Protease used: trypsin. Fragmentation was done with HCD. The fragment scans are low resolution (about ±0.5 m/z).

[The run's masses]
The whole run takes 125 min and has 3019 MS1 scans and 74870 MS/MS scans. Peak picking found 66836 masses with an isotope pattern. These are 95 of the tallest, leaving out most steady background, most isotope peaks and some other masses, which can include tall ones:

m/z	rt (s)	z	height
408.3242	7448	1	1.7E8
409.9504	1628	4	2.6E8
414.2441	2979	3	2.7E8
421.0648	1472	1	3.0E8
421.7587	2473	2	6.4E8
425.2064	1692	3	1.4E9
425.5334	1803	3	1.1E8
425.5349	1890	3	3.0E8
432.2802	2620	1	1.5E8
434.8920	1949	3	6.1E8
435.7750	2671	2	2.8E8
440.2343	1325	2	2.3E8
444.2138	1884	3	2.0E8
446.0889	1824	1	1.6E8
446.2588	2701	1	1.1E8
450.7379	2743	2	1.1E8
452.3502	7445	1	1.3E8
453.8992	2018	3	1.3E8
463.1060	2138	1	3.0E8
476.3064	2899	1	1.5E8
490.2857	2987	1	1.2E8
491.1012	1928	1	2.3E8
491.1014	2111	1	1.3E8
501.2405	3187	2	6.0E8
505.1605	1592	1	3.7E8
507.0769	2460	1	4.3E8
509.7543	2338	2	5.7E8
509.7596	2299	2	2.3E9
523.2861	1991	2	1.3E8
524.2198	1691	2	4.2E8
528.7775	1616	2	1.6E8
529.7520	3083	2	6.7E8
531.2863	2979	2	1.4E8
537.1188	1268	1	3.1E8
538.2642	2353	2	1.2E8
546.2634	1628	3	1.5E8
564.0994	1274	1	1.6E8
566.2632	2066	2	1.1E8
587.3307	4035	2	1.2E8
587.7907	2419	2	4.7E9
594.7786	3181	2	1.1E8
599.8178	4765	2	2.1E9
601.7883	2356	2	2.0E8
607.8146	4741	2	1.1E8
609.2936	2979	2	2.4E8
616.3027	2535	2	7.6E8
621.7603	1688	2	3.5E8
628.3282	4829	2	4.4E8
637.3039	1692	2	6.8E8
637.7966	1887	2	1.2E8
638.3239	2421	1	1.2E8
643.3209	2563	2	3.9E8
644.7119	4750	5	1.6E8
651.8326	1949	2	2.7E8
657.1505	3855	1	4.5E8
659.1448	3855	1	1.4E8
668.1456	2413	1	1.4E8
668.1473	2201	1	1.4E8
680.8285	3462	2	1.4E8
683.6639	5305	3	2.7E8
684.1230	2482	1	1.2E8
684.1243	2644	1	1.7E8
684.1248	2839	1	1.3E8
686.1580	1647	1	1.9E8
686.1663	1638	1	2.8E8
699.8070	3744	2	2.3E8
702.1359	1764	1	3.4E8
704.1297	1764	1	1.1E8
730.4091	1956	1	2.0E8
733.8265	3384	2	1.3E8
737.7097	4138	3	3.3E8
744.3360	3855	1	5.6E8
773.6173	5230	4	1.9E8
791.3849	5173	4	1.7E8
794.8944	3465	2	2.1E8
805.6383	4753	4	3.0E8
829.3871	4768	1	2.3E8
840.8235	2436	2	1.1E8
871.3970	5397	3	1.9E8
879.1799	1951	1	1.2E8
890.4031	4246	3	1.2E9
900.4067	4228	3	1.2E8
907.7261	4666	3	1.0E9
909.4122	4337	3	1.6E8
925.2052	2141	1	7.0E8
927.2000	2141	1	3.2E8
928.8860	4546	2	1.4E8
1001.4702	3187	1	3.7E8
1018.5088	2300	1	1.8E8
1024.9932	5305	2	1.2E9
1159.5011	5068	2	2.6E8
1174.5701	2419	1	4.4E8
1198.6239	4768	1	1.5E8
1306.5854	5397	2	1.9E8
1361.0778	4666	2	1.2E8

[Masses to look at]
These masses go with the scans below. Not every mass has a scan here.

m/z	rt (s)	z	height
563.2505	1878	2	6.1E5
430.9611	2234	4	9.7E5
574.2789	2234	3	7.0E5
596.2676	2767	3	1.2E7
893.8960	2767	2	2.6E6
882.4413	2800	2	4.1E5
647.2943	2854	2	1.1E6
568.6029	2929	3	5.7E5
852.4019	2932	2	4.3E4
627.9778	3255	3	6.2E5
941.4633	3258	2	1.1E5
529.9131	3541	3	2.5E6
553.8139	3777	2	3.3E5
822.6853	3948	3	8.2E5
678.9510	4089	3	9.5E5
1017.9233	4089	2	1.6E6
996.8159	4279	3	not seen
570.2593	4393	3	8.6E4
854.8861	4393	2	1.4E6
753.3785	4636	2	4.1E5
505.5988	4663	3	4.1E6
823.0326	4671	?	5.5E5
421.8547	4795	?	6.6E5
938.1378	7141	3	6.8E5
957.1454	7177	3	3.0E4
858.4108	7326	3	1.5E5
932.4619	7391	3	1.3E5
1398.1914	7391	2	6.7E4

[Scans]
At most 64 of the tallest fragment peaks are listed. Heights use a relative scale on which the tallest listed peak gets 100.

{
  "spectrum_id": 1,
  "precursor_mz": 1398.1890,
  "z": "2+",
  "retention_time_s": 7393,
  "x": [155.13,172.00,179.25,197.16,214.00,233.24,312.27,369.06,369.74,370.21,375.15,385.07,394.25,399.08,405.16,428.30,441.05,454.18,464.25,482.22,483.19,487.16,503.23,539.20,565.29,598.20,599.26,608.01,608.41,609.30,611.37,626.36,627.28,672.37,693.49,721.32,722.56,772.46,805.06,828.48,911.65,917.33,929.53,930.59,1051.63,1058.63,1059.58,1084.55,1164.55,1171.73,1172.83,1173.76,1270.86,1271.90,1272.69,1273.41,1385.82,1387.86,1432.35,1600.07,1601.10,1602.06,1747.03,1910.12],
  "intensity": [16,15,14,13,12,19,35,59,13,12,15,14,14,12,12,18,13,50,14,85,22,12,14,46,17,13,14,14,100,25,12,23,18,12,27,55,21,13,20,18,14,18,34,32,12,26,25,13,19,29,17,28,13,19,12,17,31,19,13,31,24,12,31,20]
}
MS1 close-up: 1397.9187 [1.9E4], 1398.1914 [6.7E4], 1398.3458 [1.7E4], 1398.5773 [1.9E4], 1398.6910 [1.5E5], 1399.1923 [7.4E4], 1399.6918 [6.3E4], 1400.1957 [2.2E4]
Top hit: [-17.0265]-QEAGLGSLFYFTLDVLETGC[+57.0215]HVLSR (99%)
Peak identities:
m/z 611.37: y5
m/z 828.48: y7
m/z 929.53: y8
m/z 1058.63: y9
m/z 1171.73: y10
m/z 1270.86: y11
m/z 1385.82: y12
m/z 693.49: y12++
m/z 1600.07: y14
m/z 1747.03: y15
m/z 1910.12: y16
m/z 312.27: b3
m/z 482.22: b5
m/z 539.20: b6
m/z 626.36: b7
m/z 911.65: y8-H2O
m/z 464.25: b5-H2O
m/z 608.41: b7-H2O
m/z 483.19: b5 M+1
m/z 1172.83: y10 M+1
m/z 1601.10: y14 M+1

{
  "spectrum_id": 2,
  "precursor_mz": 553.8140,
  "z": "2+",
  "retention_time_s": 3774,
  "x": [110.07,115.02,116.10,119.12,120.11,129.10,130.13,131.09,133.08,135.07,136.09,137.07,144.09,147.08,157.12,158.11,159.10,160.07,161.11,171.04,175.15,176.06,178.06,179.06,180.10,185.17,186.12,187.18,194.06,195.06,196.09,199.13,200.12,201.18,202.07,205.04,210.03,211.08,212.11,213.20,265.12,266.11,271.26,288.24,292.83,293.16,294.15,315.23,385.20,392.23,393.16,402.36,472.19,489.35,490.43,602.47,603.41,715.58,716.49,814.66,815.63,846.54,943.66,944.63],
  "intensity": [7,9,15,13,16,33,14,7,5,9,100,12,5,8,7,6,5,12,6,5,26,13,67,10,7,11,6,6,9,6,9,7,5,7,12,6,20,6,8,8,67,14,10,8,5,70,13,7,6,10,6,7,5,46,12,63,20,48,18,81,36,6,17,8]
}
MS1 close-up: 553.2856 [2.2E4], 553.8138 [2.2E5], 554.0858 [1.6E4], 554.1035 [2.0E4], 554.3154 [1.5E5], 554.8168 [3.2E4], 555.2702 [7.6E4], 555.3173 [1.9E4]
Top hit: YEVLISNLR (99%)
Peak identities:
m/z 175.15: y1
m/z 288.24: y2
m/z 402.36: y3
m/z 489.35: y4
m/z 602.47: y5
m/z 715.58: y6
m/z 814.66: y7
m/z 943.66: y8
m/z 293.16: b2
m/z 392.23: b3
m/z 157.12: y1-H2O
m/z 271.26: y2-NH3
m/z 265.12: a2
m/z 490.43: y4 M+1
m/z 603.41: y5 M+1
m/z 716.49: y6 M+1
m/z 815.63: y7 M+1
m/z 944.63: y8 M+1

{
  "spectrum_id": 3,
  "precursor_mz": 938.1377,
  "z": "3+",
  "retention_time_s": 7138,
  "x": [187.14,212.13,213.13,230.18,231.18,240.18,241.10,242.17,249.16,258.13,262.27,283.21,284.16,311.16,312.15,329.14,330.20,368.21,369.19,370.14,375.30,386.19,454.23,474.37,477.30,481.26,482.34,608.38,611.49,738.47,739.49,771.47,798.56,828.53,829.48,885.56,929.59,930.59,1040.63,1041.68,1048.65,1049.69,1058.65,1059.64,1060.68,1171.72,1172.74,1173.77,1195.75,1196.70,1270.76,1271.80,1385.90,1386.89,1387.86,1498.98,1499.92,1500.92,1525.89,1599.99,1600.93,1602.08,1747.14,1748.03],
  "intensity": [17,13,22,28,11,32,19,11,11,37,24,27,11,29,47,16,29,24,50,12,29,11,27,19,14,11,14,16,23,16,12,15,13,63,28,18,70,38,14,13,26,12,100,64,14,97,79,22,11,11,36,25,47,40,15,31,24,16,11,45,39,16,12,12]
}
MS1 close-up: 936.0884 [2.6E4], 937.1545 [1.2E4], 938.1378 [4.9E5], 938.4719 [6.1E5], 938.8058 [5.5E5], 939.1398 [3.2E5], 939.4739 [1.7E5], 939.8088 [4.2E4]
Against scan 1, the neutral mass is about 17.03 Da heavier. The peaks in common include scan 1's y7, y8, y9, y10, y11, y12, y14 and y15. Shifted by that mass: scan 1's b3 to 329.14.
Top hit: QEAGLGSLFYFTLDVLETGC[+57.0215]HVLSR (99%)
Peak identities:
m/z 262.27: y2
m/z 375.30: y3
m/z 474.37: y4
m/z 611.49: y5
m/z 771.47: y6
m/z 828.53: y7
m/z 929.59: y8
m/z 1058.65: y9
m/z 1171.72: y10
m/z 1270.76: y11
m/z 1385.90: y12
m/z 1498.98: y13
m/z 1599.99: y14
m/z 1747.14: y15
m/z 258.13: b2
m/z 329.14: b3
m/z 386.19: b4
m/z 1040.63: y9-H2O
m/z 240.18: b2-H2O
m/z 311.16: b3-H2O
m/z 368.21: b4-H2O
m/z 482.34: b5-NH3
m/z 738.47: b8-H2O
m/z 885.56: b9-H2O
m/z 1048.65: b10-H2O
m/z 1195.75: b11-H2O
m/z 1196.70: b11-NH3
m/z 230.18: a2
m/z 829.48: y7 M+1
m/z 930.59: y8 M+1
m/z 1049.69: b10-H2O M+1
m/z 1059.64: y9 M+1
m/z 1172.74: y10 M+1
m/z 1271.80: y11 M+1
m/z 1386.89: y12 M+1
m/z 1499.92: y13 M+1
m/z 1600.93: y14 M+1
m/z 1748.03: y15 M+1

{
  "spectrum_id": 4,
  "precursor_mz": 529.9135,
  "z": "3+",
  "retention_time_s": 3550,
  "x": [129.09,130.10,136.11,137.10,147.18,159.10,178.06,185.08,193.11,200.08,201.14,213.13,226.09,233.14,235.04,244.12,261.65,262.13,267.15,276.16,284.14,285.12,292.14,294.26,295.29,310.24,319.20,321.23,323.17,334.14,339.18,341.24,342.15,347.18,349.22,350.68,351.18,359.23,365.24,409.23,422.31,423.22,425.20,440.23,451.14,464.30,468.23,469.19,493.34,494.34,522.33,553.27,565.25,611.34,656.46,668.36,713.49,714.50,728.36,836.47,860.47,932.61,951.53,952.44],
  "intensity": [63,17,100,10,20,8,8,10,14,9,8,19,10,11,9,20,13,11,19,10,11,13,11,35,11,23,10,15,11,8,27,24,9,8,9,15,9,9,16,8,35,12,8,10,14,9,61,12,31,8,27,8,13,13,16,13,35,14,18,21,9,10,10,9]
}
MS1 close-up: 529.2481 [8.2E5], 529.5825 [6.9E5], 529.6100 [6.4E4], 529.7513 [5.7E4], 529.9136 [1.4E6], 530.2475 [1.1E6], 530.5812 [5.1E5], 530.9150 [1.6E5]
Top hit: SNHEPYFGYAGAFK (99%)
Peak identities:
m/z 147.18: y1
m/z 294.26: y2
m/z 365.24: y3
m/z 422.31: y4
m/z 493.34: y5
m/z 656.46: y6
m/z 713.49: y7
m/z 860.47: y8
m/z 339.18: b3
m/z 468.23: b4
m/z 565.25: b5
m/z 728.36: b6
m/z 129.09: y1-H2O
m/z 347.18: y3-H2O
m/z 185.08: b2-NH3
m/z 321.23: b3-H2O
m/z 440.23: a4
m/z 136.11: immonium Y
m/z 423.22: y4 M+1
m/z 469.19: b4 M+1
m/z 494.34: y5 M+1
m/z 714.50: y7 M+1

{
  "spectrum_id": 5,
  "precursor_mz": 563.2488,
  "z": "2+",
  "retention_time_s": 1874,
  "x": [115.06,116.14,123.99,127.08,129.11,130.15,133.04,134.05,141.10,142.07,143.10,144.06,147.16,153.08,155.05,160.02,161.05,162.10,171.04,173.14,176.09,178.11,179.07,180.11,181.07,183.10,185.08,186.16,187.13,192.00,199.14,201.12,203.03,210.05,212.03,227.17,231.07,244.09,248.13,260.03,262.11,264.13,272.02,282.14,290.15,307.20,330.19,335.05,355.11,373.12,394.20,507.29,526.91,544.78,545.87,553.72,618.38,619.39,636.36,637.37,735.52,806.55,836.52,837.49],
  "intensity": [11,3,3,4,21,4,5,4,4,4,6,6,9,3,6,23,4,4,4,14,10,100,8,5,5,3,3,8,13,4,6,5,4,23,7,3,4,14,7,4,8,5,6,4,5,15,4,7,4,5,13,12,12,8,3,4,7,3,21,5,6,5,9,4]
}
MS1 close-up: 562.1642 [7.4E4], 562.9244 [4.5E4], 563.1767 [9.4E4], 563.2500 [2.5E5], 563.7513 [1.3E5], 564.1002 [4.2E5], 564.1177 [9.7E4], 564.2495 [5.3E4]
Top hit: EC[+57.0215]TVELSC[+57.0215]K (99%)
Peak identities:
m/z 147.16: y1
m/z 307.20: y2
m/z 394.20: y3
m/z 507.29: y4
m/z 636.36: y5
m/z 836.52: y7
m/z 129.11: y1-H2O
m/z 618.38: y5-H2O
m/z 272.02: b2-H2O
m/z 373.12: b3-H2O
m/z 262.11: a2
m/z 637.37: y5 M+1
m/z 837.49: y7 M+1

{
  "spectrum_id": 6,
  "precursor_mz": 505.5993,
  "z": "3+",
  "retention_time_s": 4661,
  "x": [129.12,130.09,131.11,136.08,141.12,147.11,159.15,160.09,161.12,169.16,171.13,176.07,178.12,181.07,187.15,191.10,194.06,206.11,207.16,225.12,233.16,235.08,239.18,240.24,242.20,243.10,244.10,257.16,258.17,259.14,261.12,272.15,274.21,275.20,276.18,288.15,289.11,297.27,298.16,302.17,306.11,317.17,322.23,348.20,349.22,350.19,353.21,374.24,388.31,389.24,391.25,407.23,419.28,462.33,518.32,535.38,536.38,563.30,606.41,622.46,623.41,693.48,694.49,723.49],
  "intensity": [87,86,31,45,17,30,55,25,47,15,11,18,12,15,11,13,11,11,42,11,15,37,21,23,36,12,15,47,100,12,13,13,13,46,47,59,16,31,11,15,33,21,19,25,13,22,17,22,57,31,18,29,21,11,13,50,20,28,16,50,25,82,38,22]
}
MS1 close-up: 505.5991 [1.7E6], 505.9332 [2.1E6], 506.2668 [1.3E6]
Top hit: [+57.0215]-MKYWGVASFLQK (35%) / M[+57.0215]KYWGVASFLQK (35%)
Peak identities for the leading candidate:
m/z 147.11: y1
m/z 275.20: y2
m/z 388.31: y3
m/z 535.38: y4
m/z 622.46: y5
m/z 693.48: y6
m/z 317.17: b2
m/z 129.12: y1-H2O
m/z 257.16: y2-H2O
m/z 161.12: a1
m/z 518.32: y9++ or y4-NH3
m/z 136.08: immonium Y
m/z 159.15: immonium W
m/z 536.38: y4 M+1
m/z 623.41: y5 M+1
m/z 694.49: y6 M+1

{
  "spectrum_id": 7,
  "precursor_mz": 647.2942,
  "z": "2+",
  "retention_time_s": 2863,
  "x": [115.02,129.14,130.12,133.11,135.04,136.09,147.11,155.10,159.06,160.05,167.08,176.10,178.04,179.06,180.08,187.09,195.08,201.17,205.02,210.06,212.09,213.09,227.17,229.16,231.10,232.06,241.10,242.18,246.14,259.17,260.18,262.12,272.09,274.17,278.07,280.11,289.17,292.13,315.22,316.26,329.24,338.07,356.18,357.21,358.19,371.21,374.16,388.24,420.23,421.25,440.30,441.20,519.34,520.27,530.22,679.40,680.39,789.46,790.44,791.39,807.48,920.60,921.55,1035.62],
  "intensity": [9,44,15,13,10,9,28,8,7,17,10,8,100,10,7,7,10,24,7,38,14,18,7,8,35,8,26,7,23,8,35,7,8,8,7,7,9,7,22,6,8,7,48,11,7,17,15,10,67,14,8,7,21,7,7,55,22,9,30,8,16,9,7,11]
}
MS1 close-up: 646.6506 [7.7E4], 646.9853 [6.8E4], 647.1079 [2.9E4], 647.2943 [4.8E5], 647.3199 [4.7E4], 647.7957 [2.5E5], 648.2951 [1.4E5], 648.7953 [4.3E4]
Top hit: EEDLQC[+57.0215]VC[+57.0215]LK (99%)
Peak identities:
m/z 147.11: y1
m/z 260.18: y2
m/z 420.23: y3
m/z 519.34: y4
m/z 679.40: y5
m/z 807.48: y6
m/z 920.60: y7
m/z 1035.62: y8
m/z 259.17: b2
m/z 374.16: b3
m/z 129.14: y1-H2O
m/z 789.46: y6-H2O
m/z 790.44: y6-NH3
m/z 241.10: b2-H2O
m/z 356.18: b3-H2O
m/z 231.10: a2
m/z 357.21: b3-H2O M+1
m/z 421.25: y3 M+1
m/z 520.27: y4 M+1
m/z 680.39: y5 M+1
m/z 791.39: y6-NH3 M+1

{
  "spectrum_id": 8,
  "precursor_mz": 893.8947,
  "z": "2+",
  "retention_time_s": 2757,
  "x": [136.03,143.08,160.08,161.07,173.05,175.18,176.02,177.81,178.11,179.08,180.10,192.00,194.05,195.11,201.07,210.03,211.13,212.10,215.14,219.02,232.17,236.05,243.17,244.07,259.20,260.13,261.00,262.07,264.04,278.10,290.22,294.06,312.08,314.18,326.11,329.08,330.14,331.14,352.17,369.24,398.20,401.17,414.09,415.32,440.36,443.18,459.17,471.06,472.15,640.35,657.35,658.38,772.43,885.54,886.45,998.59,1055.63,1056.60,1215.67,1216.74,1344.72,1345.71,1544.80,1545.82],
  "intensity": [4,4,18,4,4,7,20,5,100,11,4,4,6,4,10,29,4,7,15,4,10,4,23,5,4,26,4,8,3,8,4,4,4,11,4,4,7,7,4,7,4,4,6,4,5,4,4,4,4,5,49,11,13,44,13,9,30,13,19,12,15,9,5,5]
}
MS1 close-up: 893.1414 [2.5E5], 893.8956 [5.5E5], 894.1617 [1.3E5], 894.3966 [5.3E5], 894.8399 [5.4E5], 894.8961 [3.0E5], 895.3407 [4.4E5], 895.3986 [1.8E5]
Top hit: LEAEEC[+57.0215]GILDGC[+57.0215]AHGR (99%)
Peak identities:
m/z 175.18: y1
m/z 232.17: y2
m/z 369.24: y3
m/z 440.36: y4
m/z 657.35: y6
m/z 772.43: y7
m/z 885.54: y8
m/z 998.59: y9
m/z 1055.63: y10
m/z 1215.67: y11
m/z 1344.72: y12
m/z 1544.80: y14
m/z 243.17: b2
m/z 314.18: b3
m/z 352.17: y3-NH3
m/z 640.35: y6-NH3
m/z 215.14: y2-NH3 or a2
m/z 658.38: y6 M+1
m/z 886.45: y8 M+1
m/z 1056.60: y10 M+1
m/z 1216.74: y11 M+1
m/z 1345.71: y12 M+1
m/z 1545.82: y14 M+1

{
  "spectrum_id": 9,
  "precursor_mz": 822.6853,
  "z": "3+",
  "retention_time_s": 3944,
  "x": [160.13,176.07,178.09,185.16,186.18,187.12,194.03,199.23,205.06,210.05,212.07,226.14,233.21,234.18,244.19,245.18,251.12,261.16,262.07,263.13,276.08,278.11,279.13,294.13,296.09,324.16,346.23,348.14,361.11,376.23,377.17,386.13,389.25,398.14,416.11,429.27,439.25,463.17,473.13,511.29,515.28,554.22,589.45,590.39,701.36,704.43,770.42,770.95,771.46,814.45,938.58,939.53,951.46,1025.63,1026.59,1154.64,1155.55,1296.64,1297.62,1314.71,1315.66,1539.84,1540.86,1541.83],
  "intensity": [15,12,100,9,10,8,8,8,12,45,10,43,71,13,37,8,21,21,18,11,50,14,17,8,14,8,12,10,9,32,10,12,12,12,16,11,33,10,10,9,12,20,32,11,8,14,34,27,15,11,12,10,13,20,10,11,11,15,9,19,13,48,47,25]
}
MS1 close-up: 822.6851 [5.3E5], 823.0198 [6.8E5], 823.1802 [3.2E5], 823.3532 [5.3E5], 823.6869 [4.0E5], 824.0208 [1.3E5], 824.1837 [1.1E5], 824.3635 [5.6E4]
Top hit: LFDYC[+57.0215]DIPQC[+57.0215]ESSFDC[+57.0215]GKPK (99%)
Peak identities:
m/z 244.19: y2
m/z 429.27: y4
m/z 589.45: y5
m/z 704.43: y6
m/z 938.58: y8
m/z 1025.63: y9
m/z 1154.64: y10
m/z 1314.71: y11
m/z 439.25: y11+++
m/z 1539.84: y13
m/z 770.42: y13++
m/z 261.16: b2
m/z 376.23: b3
m/z 814.45: b6
m/z 226.14: y2-H2O
m/z 233.21: a2
m/z 511.29: a4
m/z 377.17: b3 M+1
m/z 590.39: y5 M+1
m/z 1026.59: y9 M+1
m/z 1315.66: y11 M+1
m/z 1540.86: y13 M+1

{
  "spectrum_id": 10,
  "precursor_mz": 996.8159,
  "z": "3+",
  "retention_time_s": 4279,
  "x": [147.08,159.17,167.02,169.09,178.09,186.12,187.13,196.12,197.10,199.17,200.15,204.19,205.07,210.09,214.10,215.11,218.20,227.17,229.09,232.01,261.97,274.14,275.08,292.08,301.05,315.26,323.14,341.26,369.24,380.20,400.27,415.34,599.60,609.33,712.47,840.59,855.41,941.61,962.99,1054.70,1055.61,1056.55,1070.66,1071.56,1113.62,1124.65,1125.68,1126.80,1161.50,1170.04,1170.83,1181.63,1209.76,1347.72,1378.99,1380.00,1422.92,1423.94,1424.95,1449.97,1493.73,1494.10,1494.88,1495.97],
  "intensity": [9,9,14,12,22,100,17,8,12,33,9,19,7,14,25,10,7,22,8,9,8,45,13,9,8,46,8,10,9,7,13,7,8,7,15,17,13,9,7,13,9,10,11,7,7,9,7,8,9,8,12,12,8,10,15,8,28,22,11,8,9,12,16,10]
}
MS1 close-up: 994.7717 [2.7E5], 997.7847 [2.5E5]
Top hit: SPVRAGGGGGGGGGGGGAGGGDGPGGSRPPSRGGPQK selected as M+2 (65%)
Peak identities:
m/z 147.08: y1
m/z 1124.65: y28++
m/z 1181.63: y30++
m/z 167.02: b2-H2O
m/z 1347.72: b35-H2O++
m/z 712.47: y7-NH3 or y26+++

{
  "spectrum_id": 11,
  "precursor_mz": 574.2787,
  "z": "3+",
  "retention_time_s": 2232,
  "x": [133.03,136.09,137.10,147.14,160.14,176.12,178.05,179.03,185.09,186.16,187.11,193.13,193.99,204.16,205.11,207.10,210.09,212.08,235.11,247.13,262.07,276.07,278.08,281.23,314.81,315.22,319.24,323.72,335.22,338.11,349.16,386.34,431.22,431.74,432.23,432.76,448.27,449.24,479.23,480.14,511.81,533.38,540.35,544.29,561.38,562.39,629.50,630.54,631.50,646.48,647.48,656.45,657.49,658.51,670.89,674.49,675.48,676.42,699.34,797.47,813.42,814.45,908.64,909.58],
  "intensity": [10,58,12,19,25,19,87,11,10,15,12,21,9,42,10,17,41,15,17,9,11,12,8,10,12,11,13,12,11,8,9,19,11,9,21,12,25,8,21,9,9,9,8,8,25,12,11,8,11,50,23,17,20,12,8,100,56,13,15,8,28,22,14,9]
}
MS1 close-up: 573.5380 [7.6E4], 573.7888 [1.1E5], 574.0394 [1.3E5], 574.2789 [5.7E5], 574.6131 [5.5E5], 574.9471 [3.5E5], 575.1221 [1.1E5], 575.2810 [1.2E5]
Top hit: QYRLIPHNGYC[+57.0215]DGK (99%)
Peak identities:
m/z 147.14: y1
m/z 204.16: y2
m/z 319.24: y3
m/z 160.14: y3++
m/z 479.23: y4
m/z 699.34: y6
m/z 813.42: y7
m/z 448.27: b3
m/z 561.38: b4
m/z 281.23: b4++
m/z 674.49: b5
m/z 338.11: b5++
m/z 386.34: b6++
m/z 908.64: b7
m/z 511.81: b8++
m/z 540.35: b9++
m/z 186.16: y2-H2O
m/z 431.22: b3-NH3
m/z 544.29: b4-NH3
m/z 656.45: b5-H2O
m/z 533.38: a4
m/z 646.48: a5
m/z 136.09: immonium Y
m/z 449.24: b3 M+1
m/z 480.14: y4 M+1
m/z 562.39: b4 M+1
m/z 675.48: b5 M+1
m/z 909.58: b7 M+1

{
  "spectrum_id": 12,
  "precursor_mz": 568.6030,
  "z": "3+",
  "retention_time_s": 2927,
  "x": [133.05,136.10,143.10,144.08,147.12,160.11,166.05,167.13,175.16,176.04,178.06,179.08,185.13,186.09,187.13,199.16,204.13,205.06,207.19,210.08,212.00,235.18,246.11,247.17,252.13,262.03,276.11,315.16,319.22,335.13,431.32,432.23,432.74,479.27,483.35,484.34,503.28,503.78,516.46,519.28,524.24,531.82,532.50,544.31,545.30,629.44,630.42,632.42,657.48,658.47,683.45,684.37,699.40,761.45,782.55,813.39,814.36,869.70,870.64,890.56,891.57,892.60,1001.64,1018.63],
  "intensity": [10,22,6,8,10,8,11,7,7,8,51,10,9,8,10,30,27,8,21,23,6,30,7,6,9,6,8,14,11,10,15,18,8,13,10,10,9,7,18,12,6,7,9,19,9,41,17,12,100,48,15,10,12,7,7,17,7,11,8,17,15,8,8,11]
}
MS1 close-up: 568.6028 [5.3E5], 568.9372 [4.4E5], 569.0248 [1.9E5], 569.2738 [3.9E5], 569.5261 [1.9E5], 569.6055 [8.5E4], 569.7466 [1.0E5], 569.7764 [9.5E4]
Relative to scan 11, this peptide measures about 17.03 Da lighter. The peaks in common include that scan's y1, y2, y3, y3++, y4, y6 and y7. Shifted by that mass, divided by the ion's charge: that scan's b3 to 431.32, b4 to 544.31, b5 to 657.48, b8++ to 503.28.
Top hit: [-17.0265]-QYRLIPHNGYC[+57.0215]DGK (99%)
Peak identities:
m/z 147.12: y1
m/z 204.13: y2
m/z 319.22: y3
m/z 160.11: y3++
m/z 479.27: y4
m/z 699.40: y6
m/z 813.39: y7
m/z 524.24: y9++
m/z 431.32: b3
m/z 544.31: b4
m/z 657.48: b5
m/z 503.28: b8++
m/z 187.13: y2-NH3
m/z 629.44: a5
m/z 136.10: immonium Y
m/z 545.30: b4 M+1
m/z 658.47: b5 M+1
m/z 814.36: y7 M+1

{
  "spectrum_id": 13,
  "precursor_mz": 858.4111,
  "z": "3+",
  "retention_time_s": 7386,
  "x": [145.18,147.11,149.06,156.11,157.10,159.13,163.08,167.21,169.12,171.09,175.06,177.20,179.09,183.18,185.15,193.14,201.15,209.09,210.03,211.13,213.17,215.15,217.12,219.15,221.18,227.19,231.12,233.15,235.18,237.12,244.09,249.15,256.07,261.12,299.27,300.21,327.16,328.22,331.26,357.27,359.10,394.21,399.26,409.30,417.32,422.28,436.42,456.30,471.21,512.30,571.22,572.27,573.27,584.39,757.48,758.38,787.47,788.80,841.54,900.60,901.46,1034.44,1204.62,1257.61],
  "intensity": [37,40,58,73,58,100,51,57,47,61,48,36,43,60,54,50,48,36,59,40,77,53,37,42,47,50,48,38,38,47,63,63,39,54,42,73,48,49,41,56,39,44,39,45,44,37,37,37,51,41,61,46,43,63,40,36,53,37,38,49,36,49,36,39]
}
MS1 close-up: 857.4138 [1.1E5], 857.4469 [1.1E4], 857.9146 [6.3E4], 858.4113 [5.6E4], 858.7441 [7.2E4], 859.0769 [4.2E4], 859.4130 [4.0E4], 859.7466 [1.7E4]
Top hit: KDPEGLFLQDNIVAEFSVDENGH (99%)
Peak identities:
m/z 156.11: y1
m/z 213.17: y2
m/z 327.16: y3
m/z 456.30: y4
m/z 571.22: y5
m/z 757.48: y7
m/z 244.09: b2
m/z 171.09: b3++
m/z 787.47: b7
m/z 394.21: b7++
m/z 900.60: b8
m/z 1257.61: b11
m/z 901.46: b8 M+1

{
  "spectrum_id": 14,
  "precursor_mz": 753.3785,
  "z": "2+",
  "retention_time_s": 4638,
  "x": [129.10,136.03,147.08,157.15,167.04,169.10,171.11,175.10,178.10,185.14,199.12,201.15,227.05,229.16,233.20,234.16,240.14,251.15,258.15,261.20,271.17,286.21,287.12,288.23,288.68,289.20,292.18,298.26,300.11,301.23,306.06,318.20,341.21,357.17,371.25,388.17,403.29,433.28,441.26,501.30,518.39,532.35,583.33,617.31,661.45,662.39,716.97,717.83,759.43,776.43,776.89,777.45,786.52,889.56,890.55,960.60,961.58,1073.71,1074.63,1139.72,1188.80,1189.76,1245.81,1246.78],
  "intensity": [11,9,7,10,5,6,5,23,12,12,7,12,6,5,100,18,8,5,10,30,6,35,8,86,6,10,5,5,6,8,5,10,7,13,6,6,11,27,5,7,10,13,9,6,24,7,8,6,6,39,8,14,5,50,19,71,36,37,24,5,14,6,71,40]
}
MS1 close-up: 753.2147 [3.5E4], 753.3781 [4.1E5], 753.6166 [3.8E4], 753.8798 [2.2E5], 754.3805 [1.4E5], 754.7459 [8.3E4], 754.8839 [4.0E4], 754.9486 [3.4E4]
Top hit: FLGDIALDEEDLR (99%)
Peak identities:
m/z 175.10: y1
m/z 288.23: y2
m/z 403.29: y3
m/z 532.35: y4
m/z 661.45: y5
m/z 776.43: y6
m/z 889.56: y7
m/z 960.60: y8
m/z 1073.71: y9
m/z 1188.80: y10
m/z 1245.81: y11
m/z 261.20: b2
m/z 318.20: b3
m/z 433.28: b4
m/z 617.31: b6
m/z 157.15: y1-H2O
m/z 271.17: y2-NH3
m/z 759.43: y6-NH3
m/z 300.11: b3-H2O
m/z 233.20: a2
m/z 518.39: a5
m/z 662.39: y5 M+1
m/z 890.55: y7 M+1
m/z 961.58: y8 M+1
m/z 1074.63: y9 M+1
m/z 1189.76: y10 M+1
m/z 1246.78: y11 M+1

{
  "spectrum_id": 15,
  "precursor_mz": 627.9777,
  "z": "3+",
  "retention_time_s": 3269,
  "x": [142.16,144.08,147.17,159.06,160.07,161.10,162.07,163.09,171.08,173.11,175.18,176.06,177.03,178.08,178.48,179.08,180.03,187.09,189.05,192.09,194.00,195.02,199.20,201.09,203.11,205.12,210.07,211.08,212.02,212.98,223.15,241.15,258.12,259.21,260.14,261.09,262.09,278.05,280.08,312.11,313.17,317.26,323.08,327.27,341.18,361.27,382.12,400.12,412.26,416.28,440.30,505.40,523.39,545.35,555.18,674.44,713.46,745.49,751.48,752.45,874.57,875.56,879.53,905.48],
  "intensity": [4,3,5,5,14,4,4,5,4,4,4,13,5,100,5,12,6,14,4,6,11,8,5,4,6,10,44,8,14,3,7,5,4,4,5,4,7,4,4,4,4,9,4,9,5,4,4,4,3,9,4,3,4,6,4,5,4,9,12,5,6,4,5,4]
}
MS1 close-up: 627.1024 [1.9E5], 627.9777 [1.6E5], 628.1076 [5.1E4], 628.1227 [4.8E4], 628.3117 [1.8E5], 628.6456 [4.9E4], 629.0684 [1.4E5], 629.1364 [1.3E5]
Top hit: HLQGSLDAGEEAEEVGLK (99%)
Peak identities:
m/z 147.17: y1
m/z 260.14: y2
m/z 317.26: y3
m/z 416.28: y4
m/z 545.35: y5
m/z 674.44: y6
m/z 745.49: y7
m/z 874.57: y8
m/z 523.39: b5
m/z 751.48: b7
m/z 879.53: b9
m/z 440.30: b9++
m/z 361.27: b3-H2O
m/z 223.15: a2
m/z 875.56: y8 M+1

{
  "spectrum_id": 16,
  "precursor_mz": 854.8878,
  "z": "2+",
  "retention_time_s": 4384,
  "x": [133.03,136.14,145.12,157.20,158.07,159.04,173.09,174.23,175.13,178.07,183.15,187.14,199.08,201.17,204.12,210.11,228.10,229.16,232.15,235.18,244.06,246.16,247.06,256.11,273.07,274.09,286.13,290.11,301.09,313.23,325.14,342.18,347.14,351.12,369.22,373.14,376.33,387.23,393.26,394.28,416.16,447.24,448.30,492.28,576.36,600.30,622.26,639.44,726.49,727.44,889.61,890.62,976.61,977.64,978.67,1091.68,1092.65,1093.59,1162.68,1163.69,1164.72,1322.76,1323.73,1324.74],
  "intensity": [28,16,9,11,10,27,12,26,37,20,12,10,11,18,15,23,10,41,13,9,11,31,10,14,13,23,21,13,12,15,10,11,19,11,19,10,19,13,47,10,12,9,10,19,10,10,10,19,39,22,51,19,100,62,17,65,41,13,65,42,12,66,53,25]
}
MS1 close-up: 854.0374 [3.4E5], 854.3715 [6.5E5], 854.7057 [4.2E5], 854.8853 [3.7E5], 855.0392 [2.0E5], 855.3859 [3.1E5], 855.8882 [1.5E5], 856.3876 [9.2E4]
Top hit: LDGTC[+57.0215]ADSYSFVFAR (99%)
Peak identities:
m/z 175.13: y1
m/z 246.16: y2
m/z 393.26: y3
m/z 492.28: y4
m/z 639.44: y5
m/z 726.49: y6
m/z 889.61: y7
m/z 976.61: y8
m/z 1091.68: y9
m/z 1162.68: y10
m/z 1322.76: y11
m/z 229.16: b2
m/z 286.13: b3
m/z 387.23: b4
m/z 157.20: y1-H2O
m/z 376.33: y3-NH3
m/z 369.22: b4-H2O
m/z 600.30: b6-H2O
m/z 201.17: a2
m/z 136.14: immonium Y
m/z 394.28: y3 M+1
m/z 727.44: y6 M+1
m/z 890.62: y7 M+1
m/z 977.64: y8 M+1
m/z 1092.65: y9 M+1
m/z 1163.69: y10 M+1
m/z 1323.73: y11 M+1

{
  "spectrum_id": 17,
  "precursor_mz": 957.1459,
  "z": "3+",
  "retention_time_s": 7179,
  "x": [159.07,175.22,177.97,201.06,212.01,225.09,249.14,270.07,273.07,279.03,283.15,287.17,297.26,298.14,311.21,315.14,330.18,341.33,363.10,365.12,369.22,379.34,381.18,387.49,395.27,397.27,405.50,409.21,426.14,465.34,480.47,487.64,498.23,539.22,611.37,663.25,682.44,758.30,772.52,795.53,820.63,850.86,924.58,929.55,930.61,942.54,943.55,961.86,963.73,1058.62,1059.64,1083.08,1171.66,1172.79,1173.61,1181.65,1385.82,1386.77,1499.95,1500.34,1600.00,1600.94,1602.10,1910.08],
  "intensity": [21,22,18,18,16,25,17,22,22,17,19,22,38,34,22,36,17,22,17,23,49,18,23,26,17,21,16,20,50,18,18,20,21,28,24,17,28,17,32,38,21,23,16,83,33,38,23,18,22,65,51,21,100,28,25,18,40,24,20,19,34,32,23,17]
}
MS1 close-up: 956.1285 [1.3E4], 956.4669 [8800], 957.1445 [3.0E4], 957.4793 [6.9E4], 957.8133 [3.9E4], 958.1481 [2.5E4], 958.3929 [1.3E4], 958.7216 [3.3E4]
Top hit: QE[+57.0215]AGLGSLFYFTLDVLETGC[+57.0215]HVLSR (30%) / [+57.0215]-QEAGLGSLFYFTLDVLETGC[+57.0215]HVLSR (5%)
Peak identities for the leading candidate:
m/z 175.22: y1
m/z 611.37: y5
m/z 929.55: y8
m/z 465.34: y8++
m/z 1058.62: y9
m/z 1171.66: y10
m/z 1385.82: y12
m/z 1910.08: y16
m/z 772.52: y20+++
m/z 315.14: b2
m/z 279.03: b5++
m/z 297.26: b2-H2O
m/z 369.22: b3-NH3
m/z 539.22: b5-NH3
m/z 682.44: b7-H2O
m/z 795.53: b8-H2O
m/z 942.54: b9-H2O
m/z 287.17: a2
m/z 1600.00: y14 or b14
m/z 930.61: y8 M+1
m/z 1059.64: y9 M+1
m/z 1172.79: y10 M+1
m/z 1386.77: y12 M+1

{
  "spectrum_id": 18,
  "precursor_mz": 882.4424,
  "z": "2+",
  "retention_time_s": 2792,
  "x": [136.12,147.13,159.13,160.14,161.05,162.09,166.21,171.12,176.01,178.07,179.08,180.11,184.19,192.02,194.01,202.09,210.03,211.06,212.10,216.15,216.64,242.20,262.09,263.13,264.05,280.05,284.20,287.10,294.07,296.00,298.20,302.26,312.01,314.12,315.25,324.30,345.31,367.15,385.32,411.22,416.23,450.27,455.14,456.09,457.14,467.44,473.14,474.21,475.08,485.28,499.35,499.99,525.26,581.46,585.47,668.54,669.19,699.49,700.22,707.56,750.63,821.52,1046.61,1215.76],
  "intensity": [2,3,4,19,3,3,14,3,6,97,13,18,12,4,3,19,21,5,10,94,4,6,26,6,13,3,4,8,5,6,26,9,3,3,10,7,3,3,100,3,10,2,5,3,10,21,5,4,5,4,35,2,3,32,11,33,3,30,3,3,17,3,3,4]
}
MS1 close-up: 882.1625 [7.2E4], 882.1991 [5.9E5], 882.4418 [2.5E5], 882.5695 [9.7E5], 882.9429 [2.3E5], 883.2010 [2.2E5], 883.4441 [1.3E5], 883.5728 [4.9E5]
Top hit: TGQYVGLSANQC[+57.0215]AVPAK (35%)
Peak identities:
m/z 147.13: y1
m/z 315.25: y3
m/z 485.28: y5
m/z 1215.76: y12
m/z 159.13: b2
m/z 287.10: b3
m/z 450.27: b4
m/z 298.20: y3-NH3
m/z 467.44: y5-H2O
m/z 136.12: immonium Y

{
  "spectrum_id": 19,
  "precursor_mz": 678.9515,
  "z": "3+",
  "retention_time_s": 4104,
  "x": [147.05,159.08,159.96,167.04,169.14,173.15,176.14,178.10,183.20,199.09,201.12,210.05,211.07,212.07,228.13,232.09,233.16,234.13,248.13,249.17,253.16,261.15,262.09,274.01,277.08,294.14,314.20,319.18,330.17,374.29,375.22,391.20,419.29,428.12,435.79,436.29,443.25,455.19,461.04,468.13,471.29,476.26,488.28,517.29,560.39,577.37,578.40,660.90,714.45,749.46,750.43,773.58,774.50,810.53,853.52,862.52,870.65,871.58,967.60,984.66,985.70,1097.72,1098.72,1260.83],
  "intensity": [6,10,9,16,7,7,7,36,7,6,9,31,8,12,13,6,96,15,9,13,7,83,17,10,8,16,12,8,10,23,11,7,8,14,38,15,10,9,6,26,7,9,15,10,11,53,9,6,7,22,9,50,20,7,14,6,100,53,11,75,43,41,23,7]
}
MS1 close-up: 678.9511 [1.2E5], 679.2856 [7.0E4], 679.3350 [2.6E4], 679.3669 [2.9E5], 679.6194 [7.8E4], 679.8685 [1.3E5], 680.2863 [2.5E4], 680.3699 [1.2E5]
Top hit: TADEGMGSSC[+57.0215]PATEEHLDK (90%)
Peak identities:
m/z 147.05: y1
m/z 436.29: y7++
m/z 967.60: y18++
m/z 173.15: b2
m/z 749.46: b8
m/z 853.52: y7-H2O
m/z 577.37: a6 or y16-H2O+++
m/z 750.43: b8 M+1

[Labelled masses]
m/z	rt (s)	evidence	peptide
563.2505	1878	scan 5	EC[+57.0215]TVELSC[+57.0215]K
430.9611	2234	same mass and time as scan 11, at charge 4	QYRLIPHNGYC[+57.0215]DGK
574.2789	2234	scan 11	QYRLIPHNGYC[+57.0215]DGK
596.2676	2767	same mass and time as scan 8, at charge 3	LEAEEC[+57.0215]GILDGC[+57.0215]AHGR
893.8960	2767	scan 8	LEAEEC[+57.0215]GILDGC[+57.0215]AHGR
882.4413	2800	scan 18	TGQYVGLSANQC[+57.0215]AVPAK (only a guess)
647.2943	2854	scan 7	EEDLQC[+57.0215]VC[+57.0215]LK
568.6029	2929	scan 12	[-17.0265]-QYRLIPHNGYC[+57.0215]DGK
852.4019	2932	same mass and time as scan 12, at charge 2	[-17.0265]-QYRLIPHNGYC[+57.0215]DGK
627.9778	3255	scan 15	HLQGSLDAGEEAEEVGLK
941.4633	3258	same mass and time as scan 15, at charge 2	HLQGSLDAGEEAEEVGLK
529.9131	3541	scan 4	SNHEPYFGYAGAFK
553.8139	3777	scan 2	YEVLISNLR
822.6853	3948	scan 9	LFDYC[+57.0215]DIPQC[+57.0215]ESSFDC[+57.0215]GKPK
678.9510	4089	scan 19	TADEGMGSSC[+57.0215]PATEEHLDK
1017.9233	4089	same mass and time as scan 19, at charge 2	TADEGMGSSC[+57.0215]PATEEHLDK
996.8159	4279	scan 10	SPVRAGGGGGGGGGGGGAGGGDGPGGSRPPSRGGPQK selected as M+2 (uncertain)
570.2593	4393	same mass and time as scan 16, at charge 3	LDGTC[+57.0215]ADSYSFVFAR
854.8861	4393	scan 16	LDGTC[+57.0215]ADSYSFVFAR
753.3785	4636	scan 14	FLGDIALDEEDLR
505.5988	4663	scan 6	[+57.0215]-MKYWGVASFLQK (only a guess)
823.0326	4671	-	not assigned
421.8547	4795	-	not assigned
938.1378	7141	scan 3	QEAGLGSLFYFTLDVLETGC[+57.0215]HVLSR
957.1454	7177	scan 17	QE[+57.0215]AGLGSLFYFTLDVLETGC[+57.0215]HVLSR (only a guess)
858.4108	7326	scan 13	KDPEGLFLQDNIVAEFSVDENGH
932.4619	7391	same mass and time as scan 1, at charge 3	[-17.0265]-QEAGLGSLFYFTLDVLETGC[+57.0215]HVLSR
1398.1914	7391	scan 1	[-17.0265]-QEAGLGSLFYFTLDVLETGC[+57.0215]HVLSR